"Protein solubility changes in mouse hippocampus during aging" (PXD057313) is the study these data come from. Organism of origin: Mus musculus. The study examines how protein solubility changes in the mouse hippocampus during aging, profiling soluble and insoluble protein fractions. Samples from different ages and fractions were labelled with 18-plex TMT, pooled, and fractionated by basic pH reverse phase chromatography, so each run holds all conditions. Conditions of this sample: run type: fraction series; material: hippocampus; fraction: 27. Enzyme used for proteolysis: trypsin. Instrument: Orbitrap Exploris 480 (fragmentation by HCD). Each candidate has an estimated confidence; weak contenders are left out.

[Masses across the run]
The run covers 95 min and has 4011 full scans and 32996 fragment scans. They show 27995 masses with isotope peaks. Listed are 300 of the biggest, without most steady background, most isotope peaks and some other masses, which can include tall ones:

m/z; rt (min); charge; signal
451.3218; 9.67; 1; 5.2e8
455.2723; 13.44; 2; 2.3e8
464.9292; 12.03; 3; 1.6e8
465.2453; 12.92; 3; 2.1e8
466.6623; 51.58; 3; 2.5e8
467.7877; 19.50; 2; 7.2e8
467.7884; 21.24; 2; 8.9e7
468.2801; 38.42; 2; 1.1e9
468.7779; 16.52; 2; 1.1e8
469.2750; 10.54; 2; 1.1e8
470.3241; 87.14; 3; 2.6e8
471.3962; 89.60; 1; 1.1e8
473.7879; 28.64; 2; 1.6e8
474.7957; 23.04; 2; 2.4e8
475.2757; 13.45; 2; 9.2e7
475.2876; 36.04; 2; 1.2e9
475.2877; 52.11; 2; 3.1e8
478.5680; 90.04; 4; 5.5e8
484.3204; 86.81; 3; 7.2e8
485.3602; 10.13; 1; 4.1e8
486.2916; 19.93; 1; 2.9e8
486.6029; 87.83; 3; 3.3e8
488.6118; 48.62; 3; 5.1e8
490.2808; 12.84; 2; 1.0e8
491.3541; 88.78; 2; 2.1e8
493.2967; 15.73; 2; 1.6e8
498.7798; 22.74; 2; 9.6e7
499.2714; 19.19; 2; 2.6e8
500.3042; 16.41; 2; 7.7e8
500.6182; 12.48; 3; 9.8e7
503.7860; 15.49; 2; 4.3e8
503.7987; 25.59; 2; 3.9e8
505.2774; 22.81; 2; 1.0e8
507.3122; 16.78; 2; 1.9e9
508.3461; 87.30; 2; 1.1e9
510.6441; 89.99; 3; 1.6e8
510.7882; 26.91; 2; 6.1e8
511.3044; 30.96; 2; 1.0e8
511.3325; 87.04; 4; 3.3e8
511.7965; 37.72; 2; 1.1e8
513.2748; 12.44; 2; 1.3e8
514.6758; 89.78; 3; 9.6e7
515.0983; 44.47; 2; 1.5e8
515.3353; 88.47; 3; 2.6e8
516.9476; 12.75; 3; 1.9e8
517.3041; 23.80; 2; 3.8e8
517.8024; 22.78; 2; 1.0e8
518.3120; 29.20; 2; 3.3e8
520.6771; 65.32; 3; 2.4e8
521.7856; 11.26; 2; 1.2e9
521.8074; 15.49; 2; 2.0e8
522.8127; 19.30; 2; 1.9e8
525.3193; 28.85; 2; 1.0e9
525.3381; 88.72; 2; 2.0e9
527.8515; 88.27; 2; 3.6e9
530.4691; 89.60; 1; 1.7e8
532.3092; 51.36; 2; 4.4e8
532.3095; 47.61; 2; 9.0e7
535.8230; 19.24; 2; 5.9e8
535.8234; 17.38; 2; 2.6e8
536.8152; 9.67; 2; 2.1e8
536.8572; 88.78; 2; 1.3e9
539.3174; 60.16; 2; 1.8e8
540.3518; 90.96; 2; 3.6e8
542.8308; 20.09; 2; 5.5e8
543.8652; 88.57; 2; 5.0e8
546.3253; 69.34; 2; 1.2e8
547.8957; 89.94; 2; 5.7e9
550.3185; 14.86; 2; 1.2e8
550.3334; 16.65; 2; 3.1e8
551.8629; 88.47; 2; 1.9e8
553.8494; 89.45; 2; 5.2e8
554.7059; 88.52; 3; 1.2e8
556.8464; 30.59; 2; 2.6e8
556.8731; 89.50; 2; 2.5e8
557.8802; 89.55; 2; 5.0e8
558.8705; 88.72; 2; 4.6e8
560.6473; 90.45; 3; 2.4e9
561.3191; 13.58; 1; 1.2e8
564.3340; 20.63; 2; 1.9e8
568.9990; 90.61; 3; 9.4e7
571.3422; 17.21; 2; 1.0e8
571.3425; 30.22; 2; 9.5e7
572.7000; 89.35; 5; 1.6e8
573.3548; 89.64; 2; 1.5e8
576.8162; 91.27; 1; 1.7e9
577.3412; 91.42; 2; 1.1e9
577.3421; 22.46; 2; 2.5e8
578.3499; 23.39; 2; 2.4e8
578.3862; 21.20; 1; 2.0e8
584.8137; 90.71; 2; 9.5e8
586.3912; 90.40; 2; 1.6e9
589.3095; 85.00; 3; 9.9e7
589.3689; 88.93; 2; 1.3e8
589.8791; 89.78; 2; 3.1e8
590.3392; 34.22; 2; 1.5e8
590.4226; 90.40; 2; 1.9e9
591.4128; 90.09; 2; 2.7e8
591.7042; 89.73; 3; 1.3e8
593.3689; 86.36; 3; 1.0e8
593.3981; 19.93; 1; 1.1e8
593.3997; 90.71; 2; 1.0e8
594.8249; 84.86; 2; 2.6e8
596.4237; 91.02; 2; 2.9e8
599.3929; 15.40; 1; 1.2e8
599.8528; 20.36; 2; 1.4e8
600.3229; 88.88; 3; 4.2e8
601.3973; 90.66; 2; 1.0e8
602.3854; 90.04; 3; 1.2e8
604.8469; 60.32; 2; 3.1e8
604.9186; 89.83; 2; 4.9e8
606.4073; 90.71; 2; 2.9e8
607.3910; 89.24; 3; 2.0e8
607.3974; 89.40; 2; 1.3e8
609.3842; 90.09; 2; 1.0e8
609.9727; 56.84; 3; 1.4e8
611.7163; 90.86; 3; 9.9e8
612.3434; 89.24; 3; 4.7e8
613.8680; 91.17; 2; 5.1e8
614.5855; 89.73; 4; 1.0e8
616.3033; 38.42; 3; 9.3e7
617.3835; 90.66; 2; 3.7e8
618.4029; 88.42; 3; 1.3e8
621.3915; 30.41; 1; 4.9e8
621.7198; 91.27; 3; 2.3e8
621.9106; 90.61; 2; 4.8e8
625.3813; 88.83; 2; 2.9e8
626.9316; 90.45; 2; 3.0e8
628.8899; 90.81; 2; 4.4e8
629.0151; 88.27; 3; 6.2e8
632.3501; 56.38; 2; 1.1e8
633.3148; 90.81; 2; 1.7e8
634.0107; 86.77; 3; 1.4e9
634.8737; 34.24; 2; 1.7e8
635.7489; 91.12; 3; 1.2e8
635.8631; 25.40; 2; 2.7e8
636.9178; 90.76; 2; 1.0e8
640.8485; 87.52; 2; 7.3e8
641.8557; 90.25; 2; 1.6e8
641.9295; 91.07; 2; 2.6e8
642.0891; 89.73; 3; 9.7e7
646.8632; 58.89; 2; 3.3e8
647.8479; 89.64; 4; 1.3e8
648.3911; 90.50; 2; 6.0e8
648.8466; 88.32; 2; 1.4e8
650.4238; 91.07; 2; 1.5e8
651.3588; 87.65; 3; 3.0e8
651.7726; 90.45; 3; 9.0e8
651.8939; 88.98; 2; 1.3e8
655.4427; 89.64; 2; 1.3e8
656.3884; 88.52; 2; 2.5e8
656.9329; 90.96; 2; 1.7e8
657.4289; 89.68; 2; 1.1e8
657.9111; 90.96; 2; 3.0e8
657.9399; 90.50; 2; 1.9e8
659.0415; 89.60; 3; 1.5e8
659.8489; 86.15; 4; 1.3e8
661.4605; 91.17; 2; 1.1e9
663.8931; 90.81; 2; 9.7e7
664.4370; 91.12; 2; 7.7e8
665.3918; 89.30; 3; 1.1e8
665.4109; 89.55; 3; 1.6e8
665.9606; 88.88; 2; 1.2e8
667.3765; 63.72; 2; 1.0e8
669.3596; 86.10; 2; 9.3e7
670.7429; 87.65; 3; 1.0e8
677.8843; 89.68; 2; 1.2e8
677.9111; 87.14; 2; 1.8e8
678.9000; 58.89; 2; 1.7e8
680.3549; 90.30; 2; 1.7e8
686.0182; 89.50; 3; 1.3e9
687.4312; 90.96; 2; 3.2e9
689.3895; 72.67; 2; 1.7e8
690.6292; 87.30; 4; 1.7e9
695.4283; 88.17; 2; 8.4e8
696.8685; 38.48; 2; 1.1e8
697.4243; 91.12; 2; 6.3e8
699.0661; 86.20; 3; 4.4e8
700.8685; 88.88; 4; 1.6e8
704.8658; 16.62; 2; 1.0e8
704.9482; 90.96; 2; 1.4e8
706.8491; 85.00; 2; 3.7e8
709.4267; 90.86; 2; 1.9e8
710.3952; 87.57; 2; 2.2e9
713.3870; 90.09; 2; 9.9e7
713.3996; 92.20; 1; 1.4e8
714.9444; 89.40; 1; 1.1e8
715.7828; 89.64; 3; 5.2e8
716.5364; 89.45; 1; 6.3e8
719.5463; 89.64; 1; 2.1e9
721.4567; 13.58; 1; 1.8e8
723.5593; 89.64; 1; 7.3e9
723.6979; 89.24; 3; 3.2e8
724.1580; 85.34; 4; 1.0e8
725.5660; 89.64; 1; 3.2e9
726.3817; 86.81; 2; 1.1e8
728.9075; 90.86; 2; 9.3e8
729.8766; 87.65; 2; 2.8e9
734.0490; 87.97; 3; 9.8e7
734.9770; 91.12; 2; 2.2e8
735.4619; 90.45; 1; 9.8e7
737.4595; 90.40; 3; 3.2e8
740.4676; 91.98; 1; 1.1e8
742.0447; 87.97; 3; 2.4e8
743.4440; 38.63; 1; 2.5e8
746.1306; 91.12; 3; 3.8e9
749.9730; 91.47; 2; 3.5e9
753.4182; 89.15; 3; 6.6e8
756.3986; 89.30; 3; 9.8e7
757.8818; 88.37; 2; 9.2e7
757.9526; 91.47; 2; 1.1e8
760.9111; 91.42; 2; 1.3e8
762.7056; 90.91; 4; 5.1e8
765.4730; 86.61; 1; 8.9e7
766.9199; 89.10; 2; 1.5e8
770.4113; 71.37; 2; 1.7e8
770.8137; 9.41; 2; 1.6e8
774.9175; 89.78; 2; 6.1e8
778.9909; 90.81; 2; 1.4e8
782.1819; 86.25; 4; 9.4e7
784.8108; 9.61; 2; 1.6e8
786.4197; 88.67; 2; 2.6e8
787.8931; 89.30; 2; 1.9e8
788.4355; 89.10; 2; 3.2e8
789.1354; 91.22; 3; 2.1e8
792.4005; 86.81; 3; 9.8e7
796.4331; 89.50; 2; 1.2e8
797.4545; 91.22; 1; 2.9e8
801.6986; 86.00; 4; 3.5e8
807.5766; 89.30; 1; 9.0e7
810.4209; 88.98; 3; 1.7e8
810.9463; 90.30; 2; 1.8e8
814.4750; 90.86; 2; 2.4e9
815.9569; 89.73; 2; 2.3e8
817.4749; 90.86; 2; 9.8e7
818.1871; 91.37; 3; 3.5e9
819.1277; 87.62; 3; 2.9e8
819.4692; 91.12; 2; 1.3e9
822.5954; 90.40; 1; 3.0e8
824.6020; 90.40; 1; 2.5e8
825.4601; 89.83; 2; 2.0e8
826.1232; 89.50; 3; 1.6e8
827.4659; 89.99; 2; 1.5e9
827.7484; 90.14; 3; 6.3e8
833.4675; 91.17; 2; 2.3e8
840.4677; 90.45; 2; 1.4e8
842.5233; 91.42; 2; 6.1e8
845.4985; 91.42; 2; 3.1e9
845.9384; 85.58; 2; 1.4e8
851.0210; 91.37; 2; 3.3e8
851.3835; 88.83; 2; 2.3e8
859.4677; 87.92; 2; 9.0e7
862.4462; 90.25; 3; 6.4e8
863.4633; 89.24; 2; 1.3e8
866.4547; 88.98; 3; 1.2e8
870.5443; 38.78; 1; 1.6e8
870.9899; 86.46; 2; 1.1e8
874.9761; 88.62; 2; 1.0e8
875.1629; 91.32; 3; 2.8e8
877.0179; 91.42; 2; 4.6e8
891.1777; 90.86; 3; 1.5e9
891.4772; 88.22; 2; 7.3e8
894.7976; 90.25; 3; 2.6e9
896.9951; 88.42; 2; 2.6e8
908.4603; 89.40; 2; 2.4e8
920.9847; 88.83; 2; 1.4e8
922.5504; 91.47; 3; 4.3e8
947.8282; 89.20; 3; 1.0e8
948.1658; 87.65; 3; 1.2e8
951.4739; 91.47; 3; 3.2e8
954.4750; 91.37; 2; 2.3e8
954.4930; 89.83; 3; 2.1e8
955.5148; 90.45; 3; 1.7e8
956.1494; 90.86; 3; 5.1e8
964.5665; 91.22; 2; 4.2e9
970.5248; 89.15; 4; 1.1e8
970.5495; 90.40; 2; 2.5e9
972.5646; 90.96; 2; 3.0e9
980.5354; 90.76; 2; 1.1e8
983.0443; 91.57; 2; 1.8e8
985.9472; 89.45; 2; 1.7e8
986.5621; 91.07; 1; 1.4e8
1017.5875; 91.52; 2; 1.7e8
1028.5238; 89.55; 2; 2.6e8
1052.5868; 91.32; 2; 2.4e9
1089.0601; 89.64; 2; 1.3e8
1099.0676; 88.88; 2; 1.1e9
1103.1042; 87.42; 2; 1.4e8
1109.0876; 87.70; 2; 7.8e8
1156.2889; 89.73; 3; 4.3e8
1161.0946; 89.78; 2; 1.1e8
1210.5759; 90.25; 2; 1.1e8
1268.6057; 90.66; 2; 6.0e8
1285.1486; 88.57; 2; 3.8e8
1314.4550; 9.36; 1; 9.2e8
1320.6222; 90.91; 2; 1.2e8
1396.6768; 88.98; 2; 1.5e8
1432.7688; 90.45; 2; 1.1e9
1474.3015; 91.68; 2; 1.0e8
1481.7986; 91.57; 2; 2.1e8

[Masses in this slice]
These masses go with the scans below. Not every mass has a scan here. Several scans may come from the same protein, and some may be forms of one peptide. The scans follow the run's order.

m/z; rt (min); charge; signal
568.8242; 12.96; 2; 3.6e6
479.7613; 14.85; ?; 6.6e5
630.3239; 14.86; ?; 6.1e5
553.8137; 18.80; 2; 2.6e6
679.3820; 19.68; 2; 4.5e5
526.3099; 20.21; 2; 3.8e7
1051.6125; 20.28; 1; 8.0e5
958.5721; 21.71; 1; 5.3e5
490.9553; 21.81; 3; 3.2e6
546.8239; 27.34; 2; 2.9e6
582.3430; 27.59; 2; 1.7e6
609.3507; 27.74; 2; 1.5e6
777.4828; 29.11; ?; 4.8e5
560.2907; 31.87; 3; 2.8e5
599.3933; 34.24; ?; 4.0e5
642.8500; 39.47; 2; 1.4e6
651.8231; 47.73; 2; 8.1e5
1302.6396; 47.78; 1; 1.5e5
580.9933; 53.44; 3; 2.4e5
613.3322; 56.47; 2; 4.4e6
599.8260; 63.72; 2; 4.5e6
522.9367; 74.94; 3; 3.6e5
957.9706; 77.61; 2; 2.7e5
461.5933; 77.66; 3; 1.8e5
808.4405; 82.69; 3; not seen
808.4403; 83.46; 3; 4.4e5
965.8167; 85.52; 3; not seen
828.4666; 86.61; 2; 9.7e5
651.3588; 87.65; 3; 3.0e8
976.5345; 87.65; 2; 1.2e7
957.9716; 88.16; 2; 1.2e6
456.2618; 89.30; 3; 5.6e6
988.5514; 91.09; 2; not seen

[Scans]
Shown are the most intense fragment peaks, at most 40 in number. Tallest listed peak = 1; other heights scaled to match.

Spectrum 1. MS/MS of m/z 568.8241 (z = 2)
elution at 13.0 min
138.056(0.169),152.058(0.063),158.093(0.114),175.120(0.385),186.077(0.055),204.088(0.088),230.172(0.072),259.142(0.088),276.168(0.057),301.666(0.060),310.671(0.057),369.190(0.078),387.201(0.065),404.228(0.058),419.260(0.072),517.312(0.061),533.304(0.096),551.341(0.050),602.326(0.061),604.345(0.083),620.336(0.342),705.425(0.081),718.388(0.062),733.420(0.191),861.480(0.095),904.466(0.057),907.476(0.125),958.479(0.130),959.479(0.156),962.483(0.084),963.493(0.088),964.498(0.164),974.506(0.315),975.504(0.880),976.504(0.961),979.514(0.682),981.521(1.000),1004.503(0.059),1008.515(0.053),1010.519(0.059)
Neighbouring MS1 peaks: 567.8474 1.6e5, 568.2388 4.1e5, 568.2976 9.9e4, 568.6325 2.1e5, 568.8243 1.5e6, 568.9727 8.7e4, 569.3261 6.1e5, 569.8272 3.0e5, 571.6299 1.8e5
Peak assignments: y1 +R 175.120 | y2 +T 276.168 | y3 +Q 404.228 | y4 +I 517.312 | y5 +S 604.345 | y6 +N 718.388 | b1 +(tmtpro)-N 419.260 | b2 +N 533.304 | b3 +S 620.336 | b4 +I 733.420 | b5 +Q 861.480 | y1-NH3 158.093 | y2-NH3 259.142 | y3-NH3 387.201 | b3-H2O 602.326 | a4 705.425
Putative peptide: (tmtpro)-NNSIQTR
Confidence: 99%

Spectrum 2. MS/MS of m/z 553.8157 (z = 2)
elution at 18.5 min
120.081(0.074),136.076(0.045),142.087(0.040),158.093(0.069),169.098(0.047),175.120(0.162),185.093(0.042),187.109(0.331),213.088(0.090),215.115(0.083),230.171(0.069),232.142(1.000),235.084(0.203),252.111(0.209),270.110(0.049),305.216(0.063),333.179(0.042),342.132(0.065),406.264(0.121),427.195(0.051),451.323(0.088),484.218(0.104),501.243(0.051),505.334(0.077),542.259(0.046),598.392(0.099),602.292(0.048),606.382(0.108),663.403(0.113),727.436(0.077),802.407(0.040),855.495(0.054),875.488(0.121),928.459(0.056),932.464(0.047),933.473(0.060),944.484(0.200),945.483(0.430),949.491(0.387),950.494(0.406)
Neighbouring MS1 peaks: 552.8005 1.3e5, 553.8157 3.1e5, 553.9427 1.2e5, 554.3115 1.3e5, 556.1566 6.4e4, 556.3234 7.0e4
Peak assignments: y1 +R 175.120 | y2 +G 232.142 | y5 +GPD 501.243 | y6 +T 602.292 | b1 +(tmtpro)-T 406.264 | b2 +V 505.334 | b3 +T 606.382 | b4 +G 663.403 | b6 +PD 875.488 | y1-NH3 158.093 | y2-NH3 215.115 | y4-NH3 427.195 | y5-NH3 484.218 | internal GPD 270.110 | cleaved tag 305.216
Putative peptide: (tmtpro)-TVTGPDGR
Confidence: 99%

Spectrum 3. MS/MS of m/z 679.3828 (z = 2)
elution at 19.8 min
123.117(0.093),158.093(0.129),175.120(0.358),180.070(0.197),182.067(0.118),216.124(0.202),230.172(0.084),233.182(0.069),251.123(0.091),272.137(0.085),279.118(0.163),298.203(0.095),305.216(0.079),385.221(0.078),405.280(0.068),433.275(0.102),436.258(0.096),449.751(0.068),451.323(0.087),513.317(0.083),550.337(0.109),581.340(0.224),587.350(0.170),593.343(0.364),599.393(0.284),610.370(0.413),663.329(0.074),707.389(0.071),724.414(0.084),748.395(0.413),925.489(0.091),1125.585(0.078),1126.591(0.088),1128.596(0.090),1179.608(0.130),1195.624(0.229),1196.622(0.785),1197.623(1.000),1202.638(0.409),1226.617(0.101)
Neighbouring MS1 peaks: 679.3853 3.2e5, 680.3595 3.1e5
Peak assignments: y1 +R 175.120 | y4 +PLQ 513.317 | y5 +P 610.370 | y6 +N 724.414 | y8 +SN 925.489 | b1 +(tmtpro)-Q 433.275 | b4 +SNN 748.395 | y1-NH3 158.093 | y5-NH3 593.343 | y6-NH3 707.389 | a1 405.280 | internal PPLQ 436.258 | cleaved tag 305.216
Putative peptide: (tmtpro)-QSNNPPLQR
Confidence: 99%

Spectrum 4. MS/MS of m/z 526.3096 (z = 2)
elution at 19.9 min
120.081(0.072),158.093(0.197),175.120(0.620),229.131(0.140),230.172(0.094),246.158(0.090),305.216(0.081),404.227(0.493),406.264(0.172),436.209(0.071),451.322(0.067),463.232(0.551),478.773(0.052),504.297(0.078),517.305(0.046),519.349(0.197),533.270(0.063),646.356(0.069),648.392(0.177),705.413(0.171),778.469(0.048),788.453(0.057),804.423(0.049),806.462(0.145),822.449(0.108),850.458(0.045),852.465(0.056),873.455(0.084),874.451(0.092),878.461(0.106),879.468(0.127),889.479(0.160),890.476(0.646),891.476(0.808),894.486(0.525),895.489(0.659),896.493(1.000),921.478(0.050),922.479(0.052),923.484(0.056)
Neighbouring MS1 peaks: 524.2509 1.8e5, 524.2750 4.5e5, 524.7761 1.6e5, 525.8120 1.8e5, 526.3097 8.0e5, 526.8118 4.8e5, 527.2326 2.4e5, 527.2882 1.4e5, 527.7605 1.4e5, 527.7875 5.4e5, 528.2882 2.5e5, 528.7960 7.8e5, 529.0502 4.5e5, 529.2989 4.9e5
Peak assignments: y1 +R 175.120 | y2 +A 246.158 | y4 +GT 404.227 | y5 +E 533.270 | y6 +I 646.356 | b1 +(tmtpro)-T 406.264 | b2 +I 519.349 | b3 +E 648.392 | b4 +G 705.413 | b5 +T 806.462 | y1-NH3 158.093 | y2-NH3 229.131 | b5-H2O 788.453 | a5 778.469 | precursor-H2O++ 517.305 | cleaved tag 305.216
Putative peptide: (tmtpro)-TIEGTAR
Confidence: 99%

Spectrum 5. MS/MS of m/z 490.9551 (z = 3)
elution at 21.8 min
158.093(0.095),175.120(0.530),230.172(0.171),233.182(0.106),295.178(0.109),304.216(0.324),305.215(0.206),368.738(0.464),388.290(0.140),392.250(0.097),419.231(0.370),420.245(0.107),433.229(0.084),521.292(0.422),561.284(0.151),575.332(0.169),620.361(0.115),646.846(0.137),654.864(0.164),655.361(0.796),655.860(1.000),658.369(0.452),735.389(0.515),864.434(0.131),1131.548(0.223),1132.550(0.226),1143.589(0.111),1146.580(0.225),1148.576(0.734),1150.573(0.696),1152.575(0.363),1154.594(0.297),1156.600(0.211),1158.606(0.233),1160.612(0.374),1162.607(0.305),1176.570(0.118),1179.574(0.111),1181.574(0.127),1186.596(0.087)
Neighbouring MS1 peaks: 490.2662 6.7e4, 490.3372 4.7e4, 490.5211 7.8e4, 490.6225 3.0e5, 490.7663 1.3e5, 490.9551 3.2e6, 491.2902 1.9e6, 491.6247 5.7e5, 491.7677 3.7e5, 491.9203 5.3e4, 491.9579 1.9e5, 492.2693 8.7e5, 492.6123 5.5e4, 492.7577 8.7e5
Peak assignments: y1 +R 175.120 | y2++ +K(tmtpro) 304.216 | y3++ +E 368.738 | b1 +(tmtpro)-S 392.250 | b2 +E 521.292 | b3 +V 620.361 | b4 +D 735.389 | b5 +E 864.434 | y1-NH3 158.093 | cleaved tag 305.215
Putative peptide: (tmtpro)-SEVDEK(tmtpro)R
Confidence: 99%

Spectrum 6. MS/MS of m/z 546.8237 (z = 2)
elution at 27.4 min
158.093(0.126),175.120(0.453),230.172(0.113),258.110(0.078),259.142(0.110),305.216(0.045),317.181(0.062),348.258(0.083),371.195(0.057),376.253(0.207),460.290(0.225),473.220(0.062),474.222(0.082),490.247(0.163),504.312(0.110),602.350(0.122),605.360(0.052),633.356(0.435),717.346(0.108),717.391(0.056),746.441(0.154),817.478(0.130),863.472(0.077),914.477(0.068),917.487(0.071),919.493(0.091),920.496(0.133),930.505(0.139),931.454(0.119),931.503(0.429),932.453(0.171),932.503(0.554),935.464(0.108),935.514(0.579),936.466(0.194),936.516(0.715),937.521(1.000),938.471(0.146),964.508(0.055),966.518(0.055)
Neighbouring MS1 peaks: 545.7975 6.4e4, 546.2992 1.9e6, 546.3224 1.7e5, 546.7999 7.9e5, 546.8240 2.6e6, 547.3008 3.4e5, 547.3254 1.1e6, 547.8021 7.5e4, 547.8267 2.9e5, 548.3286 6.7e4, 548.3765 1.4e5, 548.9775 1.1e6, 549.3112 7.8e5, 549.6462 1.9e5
Peak assignments: y1 +R 175.120 | y4 +LAT 460.290 | y6 +QE 717.391 | b1 +(tmtpro)-A 376.253 | b2 +Q 504.312 | b3 +E 633.356 | b4 +L 746.441 | b5 +A 817.478 | y1-NH3 158.093 | y2-NH3 259.142 | a1 348.258 | a3 605.360 | internal QEL 371.195 | cleaved tag 305.216
Putative peptide: (tmtpro)-AQELATR
Confidence: 99%

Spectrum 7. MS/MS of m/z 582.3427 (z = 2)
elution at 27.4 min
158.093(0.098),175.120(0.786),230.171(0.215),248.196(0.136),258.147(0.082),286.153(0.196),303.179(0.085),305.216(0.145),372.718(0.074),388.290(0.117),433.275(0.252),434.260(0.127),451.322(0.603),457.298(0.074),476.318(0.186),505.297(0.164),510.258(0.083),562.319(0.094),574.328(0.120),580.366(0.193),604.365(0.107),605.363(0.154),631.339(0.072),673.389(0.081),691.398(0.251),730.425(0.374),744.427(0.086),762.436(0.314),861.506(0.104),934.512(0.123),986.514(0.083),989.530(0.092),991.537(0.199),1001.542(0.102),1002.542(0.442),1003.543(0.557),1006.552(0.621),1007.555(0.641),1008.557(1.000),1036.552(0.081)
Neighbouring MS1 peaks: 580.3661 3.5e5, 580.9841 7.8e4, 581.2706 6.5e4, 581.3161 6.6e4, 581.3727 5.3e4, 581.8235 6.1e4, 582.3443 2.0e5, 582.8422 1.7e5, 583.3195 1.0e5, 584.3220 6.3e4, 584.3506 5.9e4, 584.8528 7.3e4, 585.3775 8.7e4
Peak assignments: y1 +R 175.120 | y2 +Q 303.179 | y7 730.425 | b1 +(tmtpro)-E 434.260 | b2 +A 505.297 | b3 +V 604.365 | b4 +S 691.398 | b5 +A 762.436 | b6 +V 861.506 | y1-NH3 158.093 | y2-NH3 286.153 | b4-H2O 673.389 | b5-H2O 744.427 | internal AVS 258.147 | cleaved tag 305.216
Putative peptide: (tmtpro)-EAVSAVQR
Confidence: 99%

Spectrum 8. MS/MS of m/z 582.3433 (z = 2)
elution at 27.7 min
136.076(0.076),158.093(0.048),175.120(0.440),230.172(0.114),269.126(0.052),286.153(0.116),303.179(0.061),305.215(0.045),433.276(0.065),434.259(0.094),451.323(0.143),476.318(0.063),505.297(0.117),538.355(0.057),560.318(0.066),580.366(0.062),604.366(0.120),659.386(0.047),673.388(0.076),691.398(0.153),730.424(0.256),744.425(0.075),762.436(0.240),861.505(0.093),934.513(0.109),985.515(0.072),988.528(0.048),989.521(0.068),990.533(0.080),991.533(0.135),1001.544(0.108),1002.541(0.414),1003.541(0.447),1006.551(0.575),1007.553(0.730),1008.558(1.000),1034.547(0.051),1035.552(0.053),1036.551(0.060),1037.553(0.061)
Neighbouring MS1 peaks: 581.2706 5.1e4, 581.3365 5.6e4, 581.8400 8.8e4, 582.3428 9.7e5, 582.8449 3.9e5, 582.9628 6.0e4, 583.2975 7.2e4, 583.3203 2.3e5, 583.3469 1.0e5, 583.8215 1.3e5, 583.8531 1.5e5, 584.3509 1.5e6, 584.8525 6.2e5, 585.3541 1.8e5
The same precursor as scan 7 and at about the same time. The peaks in common include scan 7's b2, b3, b4, b5, b6, y1, y2 and y7.
Peak assignments: y1 +R 175.120 | y2 +Q 303.179 | y5 +SAV 560.318 | y6 +V 659.386 | y7 +A 730.424 | b1 +(tmtpro)-E 434.259 | b2 +A 505.297 | b3 +V 604.366 | b4 +S 691.398 | b5 +A 762.436 | b6 +V 861.505 | y1-NH3 158.093 | y2-NH3 286.153 | b4-H2O 673.388 | b5-H2O 744.425 | cleaved tag 305.215
Putative peptide: (tmtpro)-EAVSAVQR
Confidence: 99%

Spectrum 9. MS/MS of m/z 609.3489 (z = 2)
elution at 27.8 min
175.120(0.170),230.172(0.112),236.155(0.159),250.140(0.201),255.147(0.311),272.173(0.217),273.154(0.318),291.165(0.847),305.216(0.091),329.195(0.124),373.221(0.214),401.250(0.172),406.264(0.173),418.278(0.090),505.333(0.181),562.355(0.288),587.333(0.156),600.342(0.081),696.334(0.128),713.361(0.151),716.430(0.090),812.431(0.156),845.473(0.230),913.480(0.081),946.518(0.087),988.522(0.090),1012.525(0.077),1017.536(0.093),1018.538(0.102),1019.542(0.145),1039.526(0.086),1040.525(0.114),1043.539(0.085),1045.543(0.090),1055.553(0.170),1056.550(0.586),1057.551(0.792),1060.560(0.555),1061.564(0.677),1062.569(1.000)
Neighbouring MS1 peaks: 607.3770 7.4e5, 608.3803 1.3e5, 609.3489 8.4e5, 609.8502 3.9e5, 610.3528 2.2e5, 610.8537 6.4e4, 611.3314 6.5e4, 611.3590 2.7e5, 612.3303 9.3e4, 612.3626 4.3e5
Peak assignments: y1 +R 175.120 | y2 +P 272.173 | y3 +T 373.221 | y7 713.361 | y8 +V 812.431 | b1 +(tmtpro)-T 406.264 | b2 +V 505.333 | b3 +G 562.355 | b5 +PG 716.430 | b6 +E 845.473 | b7 +T 946.518 | y2-NH3 255.147 | y7-NH3 696.334 | precursor-H2O++ 600.342 | cleaved tag 305.216
Putative peptide: (tmtpro)-TVGPGETPR
Confidence: 99%

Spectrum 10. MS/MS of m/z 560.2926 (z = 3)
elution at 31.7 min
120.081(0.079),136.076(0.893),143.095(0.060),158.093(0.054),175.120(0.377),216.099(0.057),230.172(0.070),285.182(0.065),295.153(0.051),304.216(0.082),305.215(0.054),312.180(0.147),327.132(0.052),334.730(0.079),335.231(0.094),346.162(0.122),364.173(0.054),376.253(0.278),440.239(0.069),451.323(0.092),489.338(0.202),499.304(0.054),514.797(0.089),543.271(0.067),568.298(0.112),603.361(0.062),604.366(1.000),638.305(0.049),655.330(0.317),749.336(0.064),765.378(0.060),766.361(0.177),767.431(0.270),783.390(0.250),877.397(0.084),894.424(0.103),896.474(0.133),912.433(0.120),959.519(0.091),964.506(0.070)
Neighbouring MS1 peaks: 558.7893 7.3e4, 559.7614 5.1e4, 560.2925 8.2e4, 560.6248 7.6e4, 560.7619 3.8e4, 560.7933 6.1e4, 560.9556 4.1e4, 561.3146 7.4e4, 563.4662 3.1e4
Peak assignments: y1 +R 175.120 | y2 +H 312.180 | y3 +Q 440.239 | y4 +Q 568.298 | y5 +S 655.330 | y6 +Q 783.390 | y7 +E 912.433 | b1 +(tmtpro)-A 376.253 | b2 +L 489.338 | b3 +D 604.366 | b4 +Y 767.431 | b5 +E 896.474 | y1-NH3 158.093 | y2-NH3 295.153 | y5-NH3 638.305 | y6-H2O 765.378 | y6-NH3 766.361 | y7-H2O 894.424 | internal QS 216.099 | immonium Y 136.076 | cleaved tag 305.215
Putative peptide: (tmtpro)-ALDYEQSQQHR
Confidence: 99%

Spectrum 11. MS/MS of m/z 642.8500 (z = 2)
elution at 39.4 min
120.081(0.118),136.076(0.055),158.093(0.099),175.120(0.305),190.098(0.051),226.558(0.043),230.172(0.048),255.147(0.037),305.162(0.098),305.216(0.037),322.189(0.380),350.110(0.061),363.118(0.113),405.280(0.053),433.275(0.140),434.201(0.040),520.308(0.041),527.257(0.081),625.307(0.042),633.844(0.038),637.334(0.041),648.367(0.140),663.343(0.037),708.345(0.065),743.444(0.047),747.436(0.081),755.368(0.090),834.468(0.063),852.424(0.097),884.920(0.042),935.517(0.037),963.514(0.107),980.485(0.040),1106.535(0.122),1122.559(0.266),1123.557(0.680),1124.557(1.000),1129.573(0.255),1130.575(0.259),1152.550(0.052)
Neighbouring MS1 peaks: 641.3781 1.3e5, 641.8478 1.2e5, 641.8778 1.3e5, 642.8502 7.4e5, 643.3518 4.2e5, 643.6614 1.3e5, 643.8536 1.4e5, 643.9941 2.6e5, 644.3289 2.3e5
Peak assignments: y1 +R 175.120 | y2 +F 322.189 | y5 +VSE 637.334 | y7 +SQ 852.424 | b1 +(tmtpro)-Q 433.275 | b2 +S 520.308 | b3 +Q 648.367 | b4 +V 747.436 | b5 +S 834.468 | b6 +E 963.514 | y1-NH3 158.093 | y2-NH3 305.162 | y3-NH3 434.201 | a1 405.280 | a6 935.517 | precursor-H2O++ 633.844 | immonium F 120.081 | cleaved tag 305.216
Putative peptide: (tmtpro)-QSQVSEFR
Confidence: 99%

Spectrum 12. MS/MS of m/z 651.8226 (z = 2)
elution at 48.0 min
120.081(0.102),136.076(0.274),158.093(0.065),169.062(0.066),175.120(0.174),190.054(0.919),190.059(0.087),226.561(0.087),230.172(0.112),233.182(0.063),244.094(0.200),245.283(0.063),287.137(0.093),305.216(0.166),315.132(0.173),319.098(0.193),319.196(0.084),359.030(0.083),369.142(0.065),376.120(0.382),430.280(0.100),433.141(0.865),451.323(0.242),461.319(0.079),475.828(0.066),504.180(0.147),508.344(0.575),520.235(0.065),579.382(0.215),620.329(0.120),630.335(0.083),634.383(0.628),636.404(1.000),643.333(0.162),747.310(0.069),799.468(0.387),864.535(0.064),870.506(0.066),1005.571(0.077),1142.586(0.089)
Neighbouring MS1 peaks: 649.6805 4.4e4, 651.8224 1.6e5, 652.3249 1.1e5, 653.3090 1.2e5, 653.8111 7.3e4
Peak assignments: y1 +K(tmtpro) 451.323 | y2 +G 508.344 | y3 +A 579.382 | y4 +G 636.404 | y5 +Y 799.468 | y6 +A 870.506 | b1 +(ac)-M(ox) 190.054 | b2 +E 319.098 | b3 +G 376.120 | b4 +G 433.141 | b5 +A 504.180 | b4-CH4SO 369.142 | internal EGG 244.094 | internal EGGA 315.132 | immonium Y 136.076 | cleaved tag 305.216
Putative peptide: (ac)-M(ox)EGGAYGAGK(tmtpro)
Confidence: 99%

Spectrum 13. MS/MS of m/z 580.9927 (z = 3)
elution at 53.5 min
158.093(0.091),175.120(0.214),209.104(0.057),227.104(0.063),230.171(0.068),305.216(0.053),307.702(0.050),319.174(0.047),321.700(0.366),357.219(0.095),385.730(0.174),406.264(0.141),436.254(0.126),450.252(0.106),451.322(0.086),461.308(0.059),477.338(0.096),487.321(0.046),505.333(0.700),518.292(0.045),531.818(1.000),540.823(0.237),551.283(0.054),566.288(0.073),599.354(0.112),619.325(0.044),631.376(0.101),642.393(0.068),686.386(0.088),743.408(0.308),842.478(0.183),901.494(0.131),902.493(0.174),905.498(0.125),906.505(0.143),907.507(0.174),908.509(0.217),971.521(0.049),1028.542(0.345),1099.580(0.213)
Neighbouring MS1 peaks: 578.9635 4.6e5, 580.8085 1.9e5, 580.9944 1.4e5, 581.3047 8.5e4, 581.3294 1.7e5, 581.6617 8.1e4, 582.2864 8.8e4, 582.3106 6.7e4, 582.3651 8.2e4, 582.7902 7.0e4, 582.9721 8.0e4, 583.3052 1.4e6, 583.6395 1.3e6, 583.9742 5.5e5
Peak assignments: y1 +R 175.120 | y5 599.354 | y6 +S 686.386 | y7 +G 743.408 | y8 +V 842.478 | y9 +E 971.521 | y10 +G 1028.542 | y11 +A 1099.580 | b1 +(tmtpro)-T 406.264 | b2 +V 505.333 | b3 +H 642.393 | b3++ 321.700 | b4++ +A 357.219 | b5++ +G 385.730 | b6++ +E 450.252 | y1-NH3 158.093 | b2-H2O 487.321 | a2 477.338 | internal HA 209.104 | internal PE 227.104 | cleaved tag 305.216
Putative peptide: (tmtpro)-TVHAGEVGSPEVVR
Confidence: 99%

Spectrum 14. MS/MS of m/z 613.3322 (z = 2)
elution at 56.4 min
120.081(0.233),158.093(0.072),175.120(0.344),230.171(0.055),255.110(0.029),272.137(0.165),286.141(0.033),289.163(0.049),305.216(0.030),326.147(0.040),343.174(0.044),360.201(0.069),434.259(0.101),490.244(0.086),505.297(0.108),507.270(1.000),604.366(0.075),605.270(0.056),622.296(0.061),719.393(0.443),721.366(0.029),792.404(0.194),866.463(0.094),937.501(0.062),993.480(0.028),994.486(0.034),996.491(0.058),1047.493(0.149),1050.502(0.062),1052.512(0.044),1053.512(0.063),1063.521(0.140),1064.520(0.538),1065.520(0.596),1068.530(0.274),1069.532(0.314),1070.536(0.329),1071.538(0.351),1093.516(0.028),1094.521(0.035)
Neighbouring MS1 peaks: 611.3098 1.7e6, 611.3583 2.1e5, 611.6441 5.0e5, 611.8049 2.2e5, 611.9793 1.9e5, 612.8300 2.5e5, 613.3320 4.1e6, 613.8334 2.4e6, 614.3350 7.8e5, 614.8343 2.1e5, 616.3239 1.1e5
Peak assignments: y1 +R 175.120 | y2 +N 289.163 | y3 +A 360.201 | y4 +F 507.270 | y5 +D 622.296 | y6 +V 721.366 | y7 +A 792.404 | b1 +(tmtpro)-E 434.259 | b2 +A 505.297 | b3 +V 604.366 | b4 +D 719.393 | b5 +F 866.463 | b6 +A 937.501 | y1-NH3 158.093 | y2-NH3 272.137 | y3-NH3 343.174 | y4-NH3 490.244 | y5-NH3 605.270 | internal AVD 286.141 | immonium F 120.081 | cleaved tag 305.216
Putative peptide: (tmtpro)-EAVDFANR
Confidence: 99%

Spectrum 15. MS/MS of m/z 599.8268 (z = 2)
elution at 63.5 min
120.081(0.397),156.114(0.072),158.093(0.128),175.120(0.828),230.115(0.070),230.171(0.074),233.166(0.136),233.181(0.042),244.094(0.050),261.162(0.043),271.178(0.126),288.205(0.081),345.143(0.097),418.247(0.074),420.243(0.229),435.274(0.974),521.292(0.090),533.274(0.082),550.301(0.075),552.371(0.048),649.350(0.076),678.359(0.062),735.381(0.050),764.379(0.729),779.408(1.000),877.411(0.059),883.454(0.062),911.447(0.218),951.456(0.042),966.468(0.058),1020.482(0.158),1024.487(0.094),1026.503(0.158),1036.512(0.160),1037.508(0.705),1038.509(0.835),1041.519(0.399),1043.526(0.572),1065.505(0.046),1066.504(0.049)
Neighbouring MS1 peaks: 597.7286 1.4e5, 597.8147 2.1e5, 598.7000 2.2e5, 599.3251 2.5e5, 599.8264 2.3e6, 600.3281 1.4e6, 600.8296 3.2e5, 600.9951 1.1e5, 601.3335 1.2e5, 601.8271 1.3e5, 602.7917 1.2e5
Peak assignments: y1 +R 175.120 | y2 +I 288.205 | y3 +F 435.274 | y4 +D 550.301 | y5 +Q 678.359 | y6 +T 779.408 | b1 +(tmtpro)-D 420.243 | b2 +T 521.292 | b3 +Q 649.350 | b4 +D 764.379 | b5 +F 911.447 | y1-NH3 158.093 | y2-NH3 271.178 | y3-NH3 418.247 | y4-NH3 533.274 | a5 883.454 | internal TQ 230.115 | internal FI-CO 233.166 | internal QD 244.094 | internal FI 261.162 | internal TQD 345.143 | immonium F 120.081
Putative peptide: (tmtpro)-DTQDFIR
Confidence: 99%

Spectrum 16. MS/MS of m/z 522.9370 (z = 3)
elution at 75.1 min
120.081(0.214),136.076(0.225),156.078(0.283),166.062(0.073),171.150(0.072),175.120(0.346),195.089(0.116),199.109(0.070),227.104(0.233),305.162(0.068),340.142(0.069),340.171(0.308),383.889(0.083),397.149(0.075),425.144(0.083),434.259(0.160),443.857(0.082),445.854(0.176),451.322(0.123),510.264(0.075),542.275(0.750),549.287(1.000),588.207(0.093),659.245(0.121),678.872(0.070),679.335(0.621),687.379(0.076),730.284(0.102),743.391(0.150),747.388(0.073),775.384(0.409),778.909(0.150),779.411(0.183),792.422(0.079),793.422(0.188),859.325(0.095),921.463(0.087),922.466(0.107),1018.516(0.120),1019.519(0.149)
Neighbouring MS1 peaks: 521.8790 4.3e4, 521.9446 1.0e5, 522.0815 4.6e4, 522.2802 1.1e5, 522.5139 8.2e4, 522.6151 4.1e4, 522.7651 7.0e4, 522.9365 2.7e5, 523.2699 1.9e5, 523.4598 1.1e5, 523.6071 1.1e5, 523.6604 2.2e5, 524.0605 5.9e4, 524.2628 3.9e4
Peak assignments: y1 +R 175.120 | y4 +GYF 542.275 | y5 +H 679.335 | y5++ 340.171 | y6 +I 792.422 | y7 +E 921.463 | y8 +P 1018.516 | b1 +(tmtpro)-E 434.259 | b2 +D 549.287 | b4 +PE 775.384 | y2-NH3 305.162 | a4 747.388 | internal HG 195.089 | internal PE-CO 199.109 | internal PE 227.104 | immonium F 120.081 | immonium Y 136.076 | y8 iso1 1019.519
Putative peptide: (tmtpro)-EDPEIHGYFR
Confidence: 99%

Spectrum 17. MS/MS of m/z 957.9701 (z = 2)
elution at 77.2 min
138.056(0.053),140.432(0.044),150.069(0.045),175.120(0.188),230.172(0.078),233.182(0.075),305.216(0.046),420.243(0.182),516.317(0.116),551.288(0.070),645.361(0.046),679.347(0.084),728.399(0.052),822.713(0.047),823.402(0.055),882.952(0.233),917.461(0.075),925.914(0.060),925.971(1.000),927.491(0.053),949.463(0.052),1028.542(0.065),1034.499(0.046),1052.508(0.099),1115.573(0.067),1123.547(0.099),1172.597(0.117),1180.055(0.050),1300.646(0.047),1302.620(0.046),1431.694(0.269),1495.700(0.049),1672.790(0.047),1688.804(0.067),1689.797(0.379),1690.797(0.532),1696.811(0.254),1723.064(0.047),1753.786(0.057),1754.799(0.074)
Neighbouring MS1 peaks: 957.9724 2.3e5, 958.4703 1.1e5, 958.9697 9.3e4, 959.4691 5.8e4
Peak assignments: y1 +R 175.120 | y4 +EIV 516.317 | y5 +E 645.361 | y13 1495.700 | b1 +(tmtpro)-D 420.243 | b2 +M 551.288 | b3 +Q 679.347 | b5 +GS 823.402 | b7 +TQ 1052.508 | b8 +A 1123.547 | y6-CH4SO 728.399 | y8-CH4SO 927.491 | y9-CH4SO 1028.542 | y10-CH4SO 1115.573 | y11-CH4SO 1172.597 | y13-CH4SO 1431.694 | b7-H2O 1034.499 | precursor-CH4SO++ 925.971 | precursor-NH3++ 949.463 | cleaved tag 305.216
Putative peptide: (tmtpro)-DMQGSTQAM(ox)EEIVR
Confidence: 99%

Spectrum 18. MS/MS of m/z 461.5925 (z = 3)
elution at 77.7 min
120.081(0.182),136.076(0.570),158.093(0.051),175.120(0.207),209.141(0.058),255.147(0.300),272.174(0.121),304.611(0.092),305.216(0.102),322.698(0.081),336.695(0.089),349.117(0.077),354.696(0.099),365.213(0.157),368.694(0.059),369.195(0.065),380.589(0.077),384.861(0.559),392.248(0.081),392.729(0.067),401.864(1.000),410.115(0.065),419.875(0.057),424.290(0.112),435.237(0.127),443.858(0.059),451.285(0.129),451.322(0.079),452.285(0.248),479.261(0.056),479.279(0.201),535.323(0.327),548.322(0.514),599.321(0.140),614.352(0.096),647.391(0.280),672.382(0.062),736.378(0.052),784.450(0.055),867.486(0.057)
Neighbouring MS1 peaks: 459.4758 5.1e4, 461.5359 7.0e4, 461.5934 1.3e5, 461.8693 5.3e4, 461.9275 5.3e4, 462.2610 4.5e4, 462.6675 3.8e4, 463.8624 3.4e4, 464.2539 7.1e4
Peak assignments: y1 +R 175.120 | y2 +P 272.174 | y3 +Y 435.237 | y4 +L 548.322 | y5 +V 647.391 | y6 +H 784.450 | y6++ 392.729 | b1 +(tmtpro)-F 452.285 | b2 +M(ox) 599.321 | b3 +H 736.378 | b3++ 368.694 | y1-NH3 158.093 | y2-NH3 255.147 | y7-CH4SO 867.486 | b2-CH4SO 535.323 | b3-CH4SO 672.382 | a1 424.290 | immonium F 120.081 | immonium Y 136.076 | cleaved tag 305.216
Putative peptide: (tmtpro)-FM(ox)HVLYPR
Confidence: 99%

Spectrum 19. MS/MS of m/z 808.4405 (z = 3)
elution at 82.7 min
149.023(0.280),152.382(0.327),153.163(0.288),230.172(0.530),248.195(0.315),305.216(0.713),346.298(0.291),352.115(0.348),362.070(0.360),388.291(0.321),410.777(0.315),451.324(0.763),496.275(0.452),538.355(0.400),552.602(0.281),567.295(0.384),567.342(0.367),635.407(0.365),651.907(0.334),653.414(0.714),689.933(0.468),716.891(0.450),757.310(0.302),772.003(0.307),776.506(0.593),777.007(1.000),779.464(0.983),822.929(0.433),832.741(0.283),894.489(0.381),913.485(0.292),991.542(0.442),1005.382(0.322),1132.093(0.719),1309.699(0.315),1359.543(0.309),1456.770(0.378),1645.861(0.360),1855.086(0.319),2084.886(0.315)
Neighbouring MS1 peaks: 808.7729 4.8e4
Peak assignments: y1 +K(tmtpro) 451.324 | y2 +S 538.355 | y3 +P 635.407 | y5 +GS 779.464 | y6 +D 894.489 | y7 +P 991.542 | y7++ 496.275 | b7++ 567.295 | b10++ +VLS 716.891 | b12++ +PD 822.929 | cleaved tag 305.216
Putative peptide: (tmtpro)-SPERTEEVLSPDGSPSK(tmtpro)
Confidence: 90%

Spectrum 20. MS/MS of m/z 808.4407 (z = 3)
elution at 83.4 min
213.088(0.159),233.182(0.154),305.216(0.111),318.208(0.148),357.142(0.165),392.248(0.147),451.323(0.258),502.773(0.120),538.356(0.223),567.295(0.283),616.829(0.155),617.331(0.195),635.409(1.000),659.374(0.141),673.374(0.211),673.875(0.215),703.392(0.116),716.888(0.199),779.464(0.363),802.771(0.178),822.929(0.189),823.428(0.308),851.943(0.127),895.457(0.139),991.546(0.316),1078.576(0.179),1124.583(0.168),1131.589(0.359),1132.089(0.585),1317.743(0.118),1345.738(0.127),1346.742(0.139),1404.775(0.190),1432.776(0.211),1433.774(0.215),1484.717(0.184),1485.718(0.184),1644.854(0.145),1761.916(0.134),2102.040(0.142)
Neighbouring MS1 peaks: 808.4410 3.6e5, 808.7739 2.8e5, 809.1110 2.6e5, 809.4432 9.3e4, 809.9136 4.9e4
The same precursor as scan 19. Recurring here: that scan's b7++, b10++, b12++, y1, y2, y3, y5 and y7.
Peak assignments: y1 +K(tmtpro) 451.323 | y2 +S 538.356 | y3 +P 635.409 | y3++ 318.208 | y5 +GS 779.464 | y7 +PD 991.546 | y8 +S 1078.576 | b1 +(tmtpro)-S 392.248 | b6++ 502.773 | b7++ +E 567.295 | b8++ +V 616.829 | b9 +L 1345.738 | b9++ 673.374 | b10 +S 1432.776 | b10++ 716.888 | b12 +PD 1644.854 | b12++ 822.929 | a9 1317.743 | a10 1404.775 | precursor-NH3+++ 802.771 | internal PD 213.088 | internal SPDG 357.142 | cleaved tag 305.216 | b8++ iso1 617.331 | b9++ iso1 673.875 | b12++ iso1 823.428 | b9 iso1 1346.742 | b10 iso1 1433.774
Putative peptide: (tmtpro)-SPERTEEVLSPDGSPSK(tmtpro)
Confidence: 99%

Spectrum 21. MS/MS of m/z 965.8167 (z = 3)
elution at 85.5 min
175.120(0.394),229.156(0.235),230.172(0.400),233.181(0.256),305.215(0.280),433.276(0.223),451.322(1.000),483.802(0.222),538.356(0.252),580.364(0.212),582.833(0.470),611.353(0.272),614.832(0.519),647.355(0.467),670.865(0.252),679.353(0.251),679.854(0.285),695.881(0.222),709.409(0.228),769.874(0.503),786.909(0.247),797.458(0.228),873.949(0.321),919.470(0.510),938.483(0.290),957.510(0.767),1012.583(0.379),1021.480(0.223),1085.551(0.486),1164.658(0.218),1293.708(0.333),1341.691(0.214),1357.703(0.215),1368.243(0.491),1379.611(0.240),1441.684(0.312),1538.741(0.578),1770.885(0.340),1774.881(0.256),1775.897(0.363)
Peak assignments: y1 +K(tmtpro) 451.322 | y2 +E 580.364 | y3 +E 709.409 | y6 +GGD 938.483 | y7 +F 1085.551 | y11 1441.684 | y12 +P 1538.741 | y12++ 769.874 | b3++ +(tmtpro)-K(tmtpro)ND 483.802 | b5++ +M(ox)D 614.832 | b6 +E 1357.703 | b6++ 679.353 | b5-CH4SO 1164.658 | b6-CH4SO 1293.708 | cleaved tag 305.215 | b6++ iso1 679.854
Putative peptide: (tmtpro)-K(tmtpro)NDM(ox)DEPPSGDFGGDEEK(tmtpro)
Confidence: 99%

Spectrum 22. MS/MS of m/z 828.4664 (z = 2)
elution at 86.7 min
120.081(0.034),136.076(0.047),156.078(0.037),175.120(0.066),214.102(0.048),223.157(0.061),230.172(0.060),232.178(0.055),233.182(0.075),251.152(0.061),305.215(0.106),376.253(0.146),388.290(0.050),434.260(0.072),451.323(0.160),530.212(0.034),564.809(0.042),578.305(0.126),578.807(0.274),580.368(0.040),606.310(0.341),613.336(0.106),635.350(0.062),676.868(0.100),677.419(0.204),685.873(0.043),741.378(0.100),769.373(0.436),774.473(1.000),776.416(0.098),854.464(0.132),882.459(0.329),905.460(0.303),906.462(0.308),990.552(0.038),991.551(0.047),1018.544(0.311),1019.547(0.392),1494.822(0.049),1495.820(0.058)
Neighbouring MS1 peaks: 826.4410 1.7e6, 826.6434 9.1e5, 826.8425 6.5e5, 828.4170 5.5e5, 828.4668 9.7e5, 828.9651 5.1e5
Peak assignments: y1 +K(tmtpro) 451.323 | y2 +E 580.368 | y3 +P 677.419 | y4 +P 774.473 | b1 +(tmtpro)-E 434.260 | b3 +GD 606.310 | b4 +Y 769.373 | b5 +I 882.459 | a4 741.378 | a5 854.464 | immonium Y 136.076 | cleaved tag 305.215
Putative peptide: (tmtpro)-EGDYIPPEK(tmtpro)
Confidence: 99%

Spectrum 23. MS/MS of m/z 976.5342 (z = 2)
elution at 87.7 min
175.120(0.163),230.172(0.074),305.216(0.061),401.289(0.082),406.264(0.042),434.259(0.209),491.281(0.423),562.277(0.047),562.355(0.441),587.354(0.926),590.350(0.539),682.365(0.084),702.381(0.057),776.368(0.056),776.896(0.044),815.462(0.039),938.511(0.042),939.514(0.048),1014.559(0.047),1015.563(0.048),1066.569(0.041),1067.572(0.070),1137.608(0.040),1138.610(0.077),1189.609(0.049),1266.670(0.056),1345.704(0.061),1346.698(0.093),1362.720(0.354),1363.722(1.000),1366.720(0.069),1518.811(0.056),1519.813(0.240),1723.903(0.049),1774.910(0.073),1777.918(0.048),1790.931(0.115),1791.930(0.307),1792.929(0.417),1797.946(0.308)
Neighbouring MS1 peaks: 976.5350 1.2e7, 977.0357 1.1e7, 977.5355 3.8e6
Peak assignments: y1 +R 175.120 | y3 +LL 401.289 | y5 +GE 587.354 | y6 +D 702.381 | y8 +HV 938.511 | y10 +GA 1066.569 | y11 +A 1137.608 | y14 +PGA 1362.720 | y16 +GV 1518.811 | b1 +(tmtpro)-E 434.259 | b2 +G 491.281 | b3 +V 590.350 | b6 +PGA 815.462 | b9 +AGA 1014.559 | y14-NH3 1345.704 | a1 406.264 | a3 562.355 | cleaved tag 305.216 | y8 iso1 939.514 | b9 iso1 1015.563 | y14-NH3 iso1 1346.698
Putative peptide: (tmtpro)-EGVPGAAGAHVDGELLR
Confidence: 99%

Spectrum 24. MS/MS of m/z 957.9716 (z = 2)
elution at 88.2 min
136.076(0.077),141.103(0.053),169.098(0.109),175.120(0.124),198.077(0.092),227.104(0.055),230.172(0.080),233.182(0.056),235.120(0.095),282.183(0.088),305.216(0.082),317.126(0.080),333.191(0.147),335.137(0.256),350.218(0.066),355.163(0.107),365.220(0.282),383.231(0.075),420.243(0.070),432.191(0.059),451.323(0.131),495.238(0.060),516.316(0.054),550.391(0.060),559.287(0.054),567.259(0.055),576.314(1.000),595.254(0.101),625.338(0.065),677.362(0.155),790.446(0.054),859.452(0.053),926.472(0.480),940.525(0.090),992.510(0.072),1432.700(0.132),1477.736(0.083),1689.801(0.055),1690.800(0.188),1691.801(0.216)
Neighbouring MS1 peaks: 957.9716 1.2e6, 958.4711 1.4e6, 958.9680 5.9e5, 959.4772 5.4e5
Peak assignments: y1 +R 175.120 | y4 +EIV 516.316 | b1 +(tmtpro)-D 420.243 | cleaved tag 305.216
Putative peptide: (tmtpro)-DM(ox)QGSTQAMEEIVR
Confidence: 35%
Also possible: (tmtpro)-DMQGSTQAM(ox)EEIVR (confidence 25%); none of these (confidence 40%)

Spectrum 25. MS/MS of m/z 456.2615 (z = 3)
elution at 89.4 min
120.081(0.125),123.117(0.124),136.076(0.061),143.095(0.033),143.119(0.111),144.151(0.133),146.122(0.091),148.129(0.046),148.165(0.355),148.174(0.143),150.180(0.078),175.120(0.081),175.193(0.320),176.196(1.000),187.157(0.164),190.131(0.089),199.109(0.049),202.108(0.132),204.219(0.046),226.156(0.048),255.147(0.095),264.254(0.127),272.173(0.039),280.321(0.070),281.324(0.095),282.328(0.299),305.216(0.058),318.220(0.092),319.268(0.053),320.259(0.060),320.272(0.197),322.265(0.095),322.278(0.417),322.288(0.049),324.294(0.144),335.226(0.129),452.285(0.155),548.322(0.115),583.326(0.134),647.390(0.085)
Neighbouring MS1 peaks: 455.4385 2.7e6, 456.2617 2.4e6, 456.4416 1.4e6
Relative to scan 18, this peptide measures about 15.99 Da lighter. Recurring here: scan 18's b1, y1, y2, y4 and y5. Shifted by that mass: that scan's b2 to 583.326.
Peak assignments: y1 +R 175.120 | y2 +P 272.173 | y4 +LY 548.322 | y5 +V 647.390 | b1 +(tmtpro)-F 452.285 | b2 +M 583.326 | y2-NH3 255.147 | immonium F 120.081 | immonium Y 136.076 | cleaved tag 305.216
Putative peptide: (tmtpro)-FMHVLYPR
Confidence: 99%

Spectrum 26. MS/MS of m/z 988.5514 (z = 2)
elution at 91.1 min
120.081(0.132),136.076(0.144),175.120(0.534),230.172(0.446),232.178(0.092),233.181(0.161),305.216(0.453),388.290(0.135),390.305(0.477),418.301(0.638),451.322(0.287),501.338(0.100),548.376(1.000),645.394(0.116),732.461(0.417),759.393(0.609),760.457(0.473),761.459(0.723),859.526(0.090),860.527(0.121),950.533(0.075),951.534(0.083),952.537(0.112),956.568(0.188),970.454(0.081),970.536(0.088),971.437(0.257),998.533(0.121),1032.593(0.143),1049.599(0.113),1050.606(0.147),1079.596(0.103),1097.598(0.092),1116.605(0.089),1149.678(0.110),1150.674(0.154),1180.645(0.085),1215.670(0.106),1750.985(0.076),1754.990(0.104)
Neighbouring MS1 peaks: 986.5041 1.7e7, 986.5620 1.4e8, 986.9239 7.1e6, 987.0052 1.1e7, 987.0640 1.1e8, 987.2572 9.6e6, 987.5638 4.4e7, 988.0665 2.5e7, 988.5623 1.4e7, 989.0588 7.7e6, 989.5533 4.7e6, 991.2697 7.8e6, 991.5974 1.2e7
Peak assignments: y1 +K(tmtpro) 451.322 | y2 +P 548.376 | y4 +PS 732.461 | b1 +(tmtpro)-I 418.301 | b6 998.533 | b7 +V 1097.598 | b7-H2O 1079.596 | b8-CH4SO 1180.645 | a1 390.305 | a6 970.536 | immonium F 120.081 | cleaved tag 305.216
Putative peptide: (tmtpro)-IMNTFSVM(ox)PSPK(tmtpro)
Confidence: 99%

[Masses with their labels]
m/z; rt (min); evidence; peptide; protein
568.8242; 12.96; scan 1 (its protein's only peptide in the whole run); (tmtpro)-NNSIQTR; Stx16 (rests on one peptide)
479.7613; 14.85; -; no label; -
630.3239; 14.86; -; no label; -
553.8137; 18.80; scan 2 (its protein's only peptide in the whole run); (tmtpro)-TVTGPDGR; Fga (rests on one peptide)
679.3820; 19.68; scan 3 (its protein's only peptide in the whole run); (tmtpro)-QSNNPPLQR; Cpsf4 (rests on one peptide)
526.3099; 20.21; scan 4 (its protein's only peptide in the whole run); (tmtpro)-TIEGTAR; Slc8a1 (rests on one peptide)
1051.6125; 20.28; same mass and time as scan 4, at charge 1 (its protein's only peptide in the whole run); (tmtpro)-TIEGTAR; Slc8a1 (rests on one peptide)
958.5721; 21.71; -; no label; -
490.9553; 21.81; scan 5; (tmtpro)-SEVDEK(tmtpro)R; Dst
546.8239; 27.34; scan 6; (tmtpro)-AQELATR; Sdsl
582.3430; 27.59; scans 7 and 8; (tmtpro)-EAVSAVQR; Sdsl
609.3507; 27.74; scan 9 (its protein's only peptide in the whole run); (tmtpro)-TVGPGETPR; Tmem245 (rests on one peptide)
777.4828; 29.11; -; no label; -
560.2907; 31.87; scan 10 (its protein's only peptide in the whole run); (tmtpro)-ALDYEQSQQHR; Fat1 (rests on one peptide)
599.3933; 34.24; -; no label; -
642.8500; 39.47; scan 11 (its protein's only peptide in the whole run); (tmtpro)-QSQVSEFR; Gse1 (rests on one peptide)
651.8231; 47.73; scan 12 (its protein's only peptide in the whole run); (ac)-M(ox)EGGAYGAGK(tmtpro); Syngr1 (rests on one peptide)
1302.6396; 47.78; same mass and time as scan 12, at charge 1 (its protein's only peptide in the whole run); (ac)-M(ox)EGGAYGAGK(tmtpro); Syngr1 (rests on one peptide)
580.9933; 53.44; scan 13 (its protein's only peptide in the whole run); (tmtpro)-TVHAGEVGSPEVVR; Ada (rests on one peptide)
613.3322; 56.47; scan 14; (tmtpro)-EAVDFANR; Dst
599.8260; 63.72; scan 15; (tmtpro)-DTQDFIR; Dst
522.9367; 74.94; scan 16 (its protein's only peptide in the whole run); (tmtpro)-EDPEIHGYFR; Cacna1d (rests on one peptide)
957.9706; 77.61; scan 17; (tmtpro)-DMQGSTQAM(ox)EEIVR; Dst
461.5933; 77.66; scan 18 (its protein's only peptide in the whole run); (tmtpro)-FM(ox)HVLYPR; Yipf6 (rests on one peptide)
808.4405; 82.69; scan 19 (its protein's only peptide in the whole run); (tmtpro)-SPERTEEVLSPDGSPSK(tmtpro); Add3 (rests on one peptide)
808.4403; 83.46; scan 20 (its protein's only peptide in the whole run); (tmtpro)-SPERTEEVLSPDGSPSK(tmtpro); Add3 (rests on one peptide)
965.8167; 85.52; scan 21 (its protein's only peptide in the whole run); (tmtpro)-K(tmtpro)NDM(ox)DEPPSGDFGGDEEK(tmtpro); Chd4 (rests on one peptide)
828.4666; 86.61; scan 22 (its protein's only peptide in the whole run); (tmtpro)-EGDYIPPEK(tmtpro); Pes1 (rests on one peptide)
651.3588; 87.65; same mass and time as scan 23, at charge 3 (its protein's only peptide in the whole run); (tmtpro)-EGVPGAAGAHVDGELLR; Gripap1 (rests on one peptide)
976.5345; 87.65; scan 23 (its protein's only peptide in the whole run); (tmtpro)-EGVPGAAGAHVDGELLR; Gripap1 (rests on one peptide)
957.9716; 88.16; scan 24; (tmtpro)-DM(ox)QGSTQAMEEIVR (only a guess); Dst, if the peptide is right
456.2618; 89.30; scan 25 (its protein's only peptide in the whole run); (tmtpro)-FMHVLYPR; Yipf6 (rests on one peptide)
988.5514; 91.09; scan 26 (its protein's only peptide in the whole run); (tmtpro)-IMNTFSVM(ox)PSPK(tmtpro); Tubb2a (or a close relative) (rests on one peptide)

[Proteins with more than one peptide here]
- Scans 5, 14, 15 and 17: 4 peptides of Dystonin (Dst, Q91ZU6). These scans cover residues 946-953, 1219-1225, 3618-3631 and 5998-6004 of its 7393 residues. Scan 24 may belong here too.
- Scans 6, 7 and 8: 2 peptides of Serine dehydratase-like (Sdsl, Q8R238). These scans cover residues 127-133 and 256-263 of its 329 residues.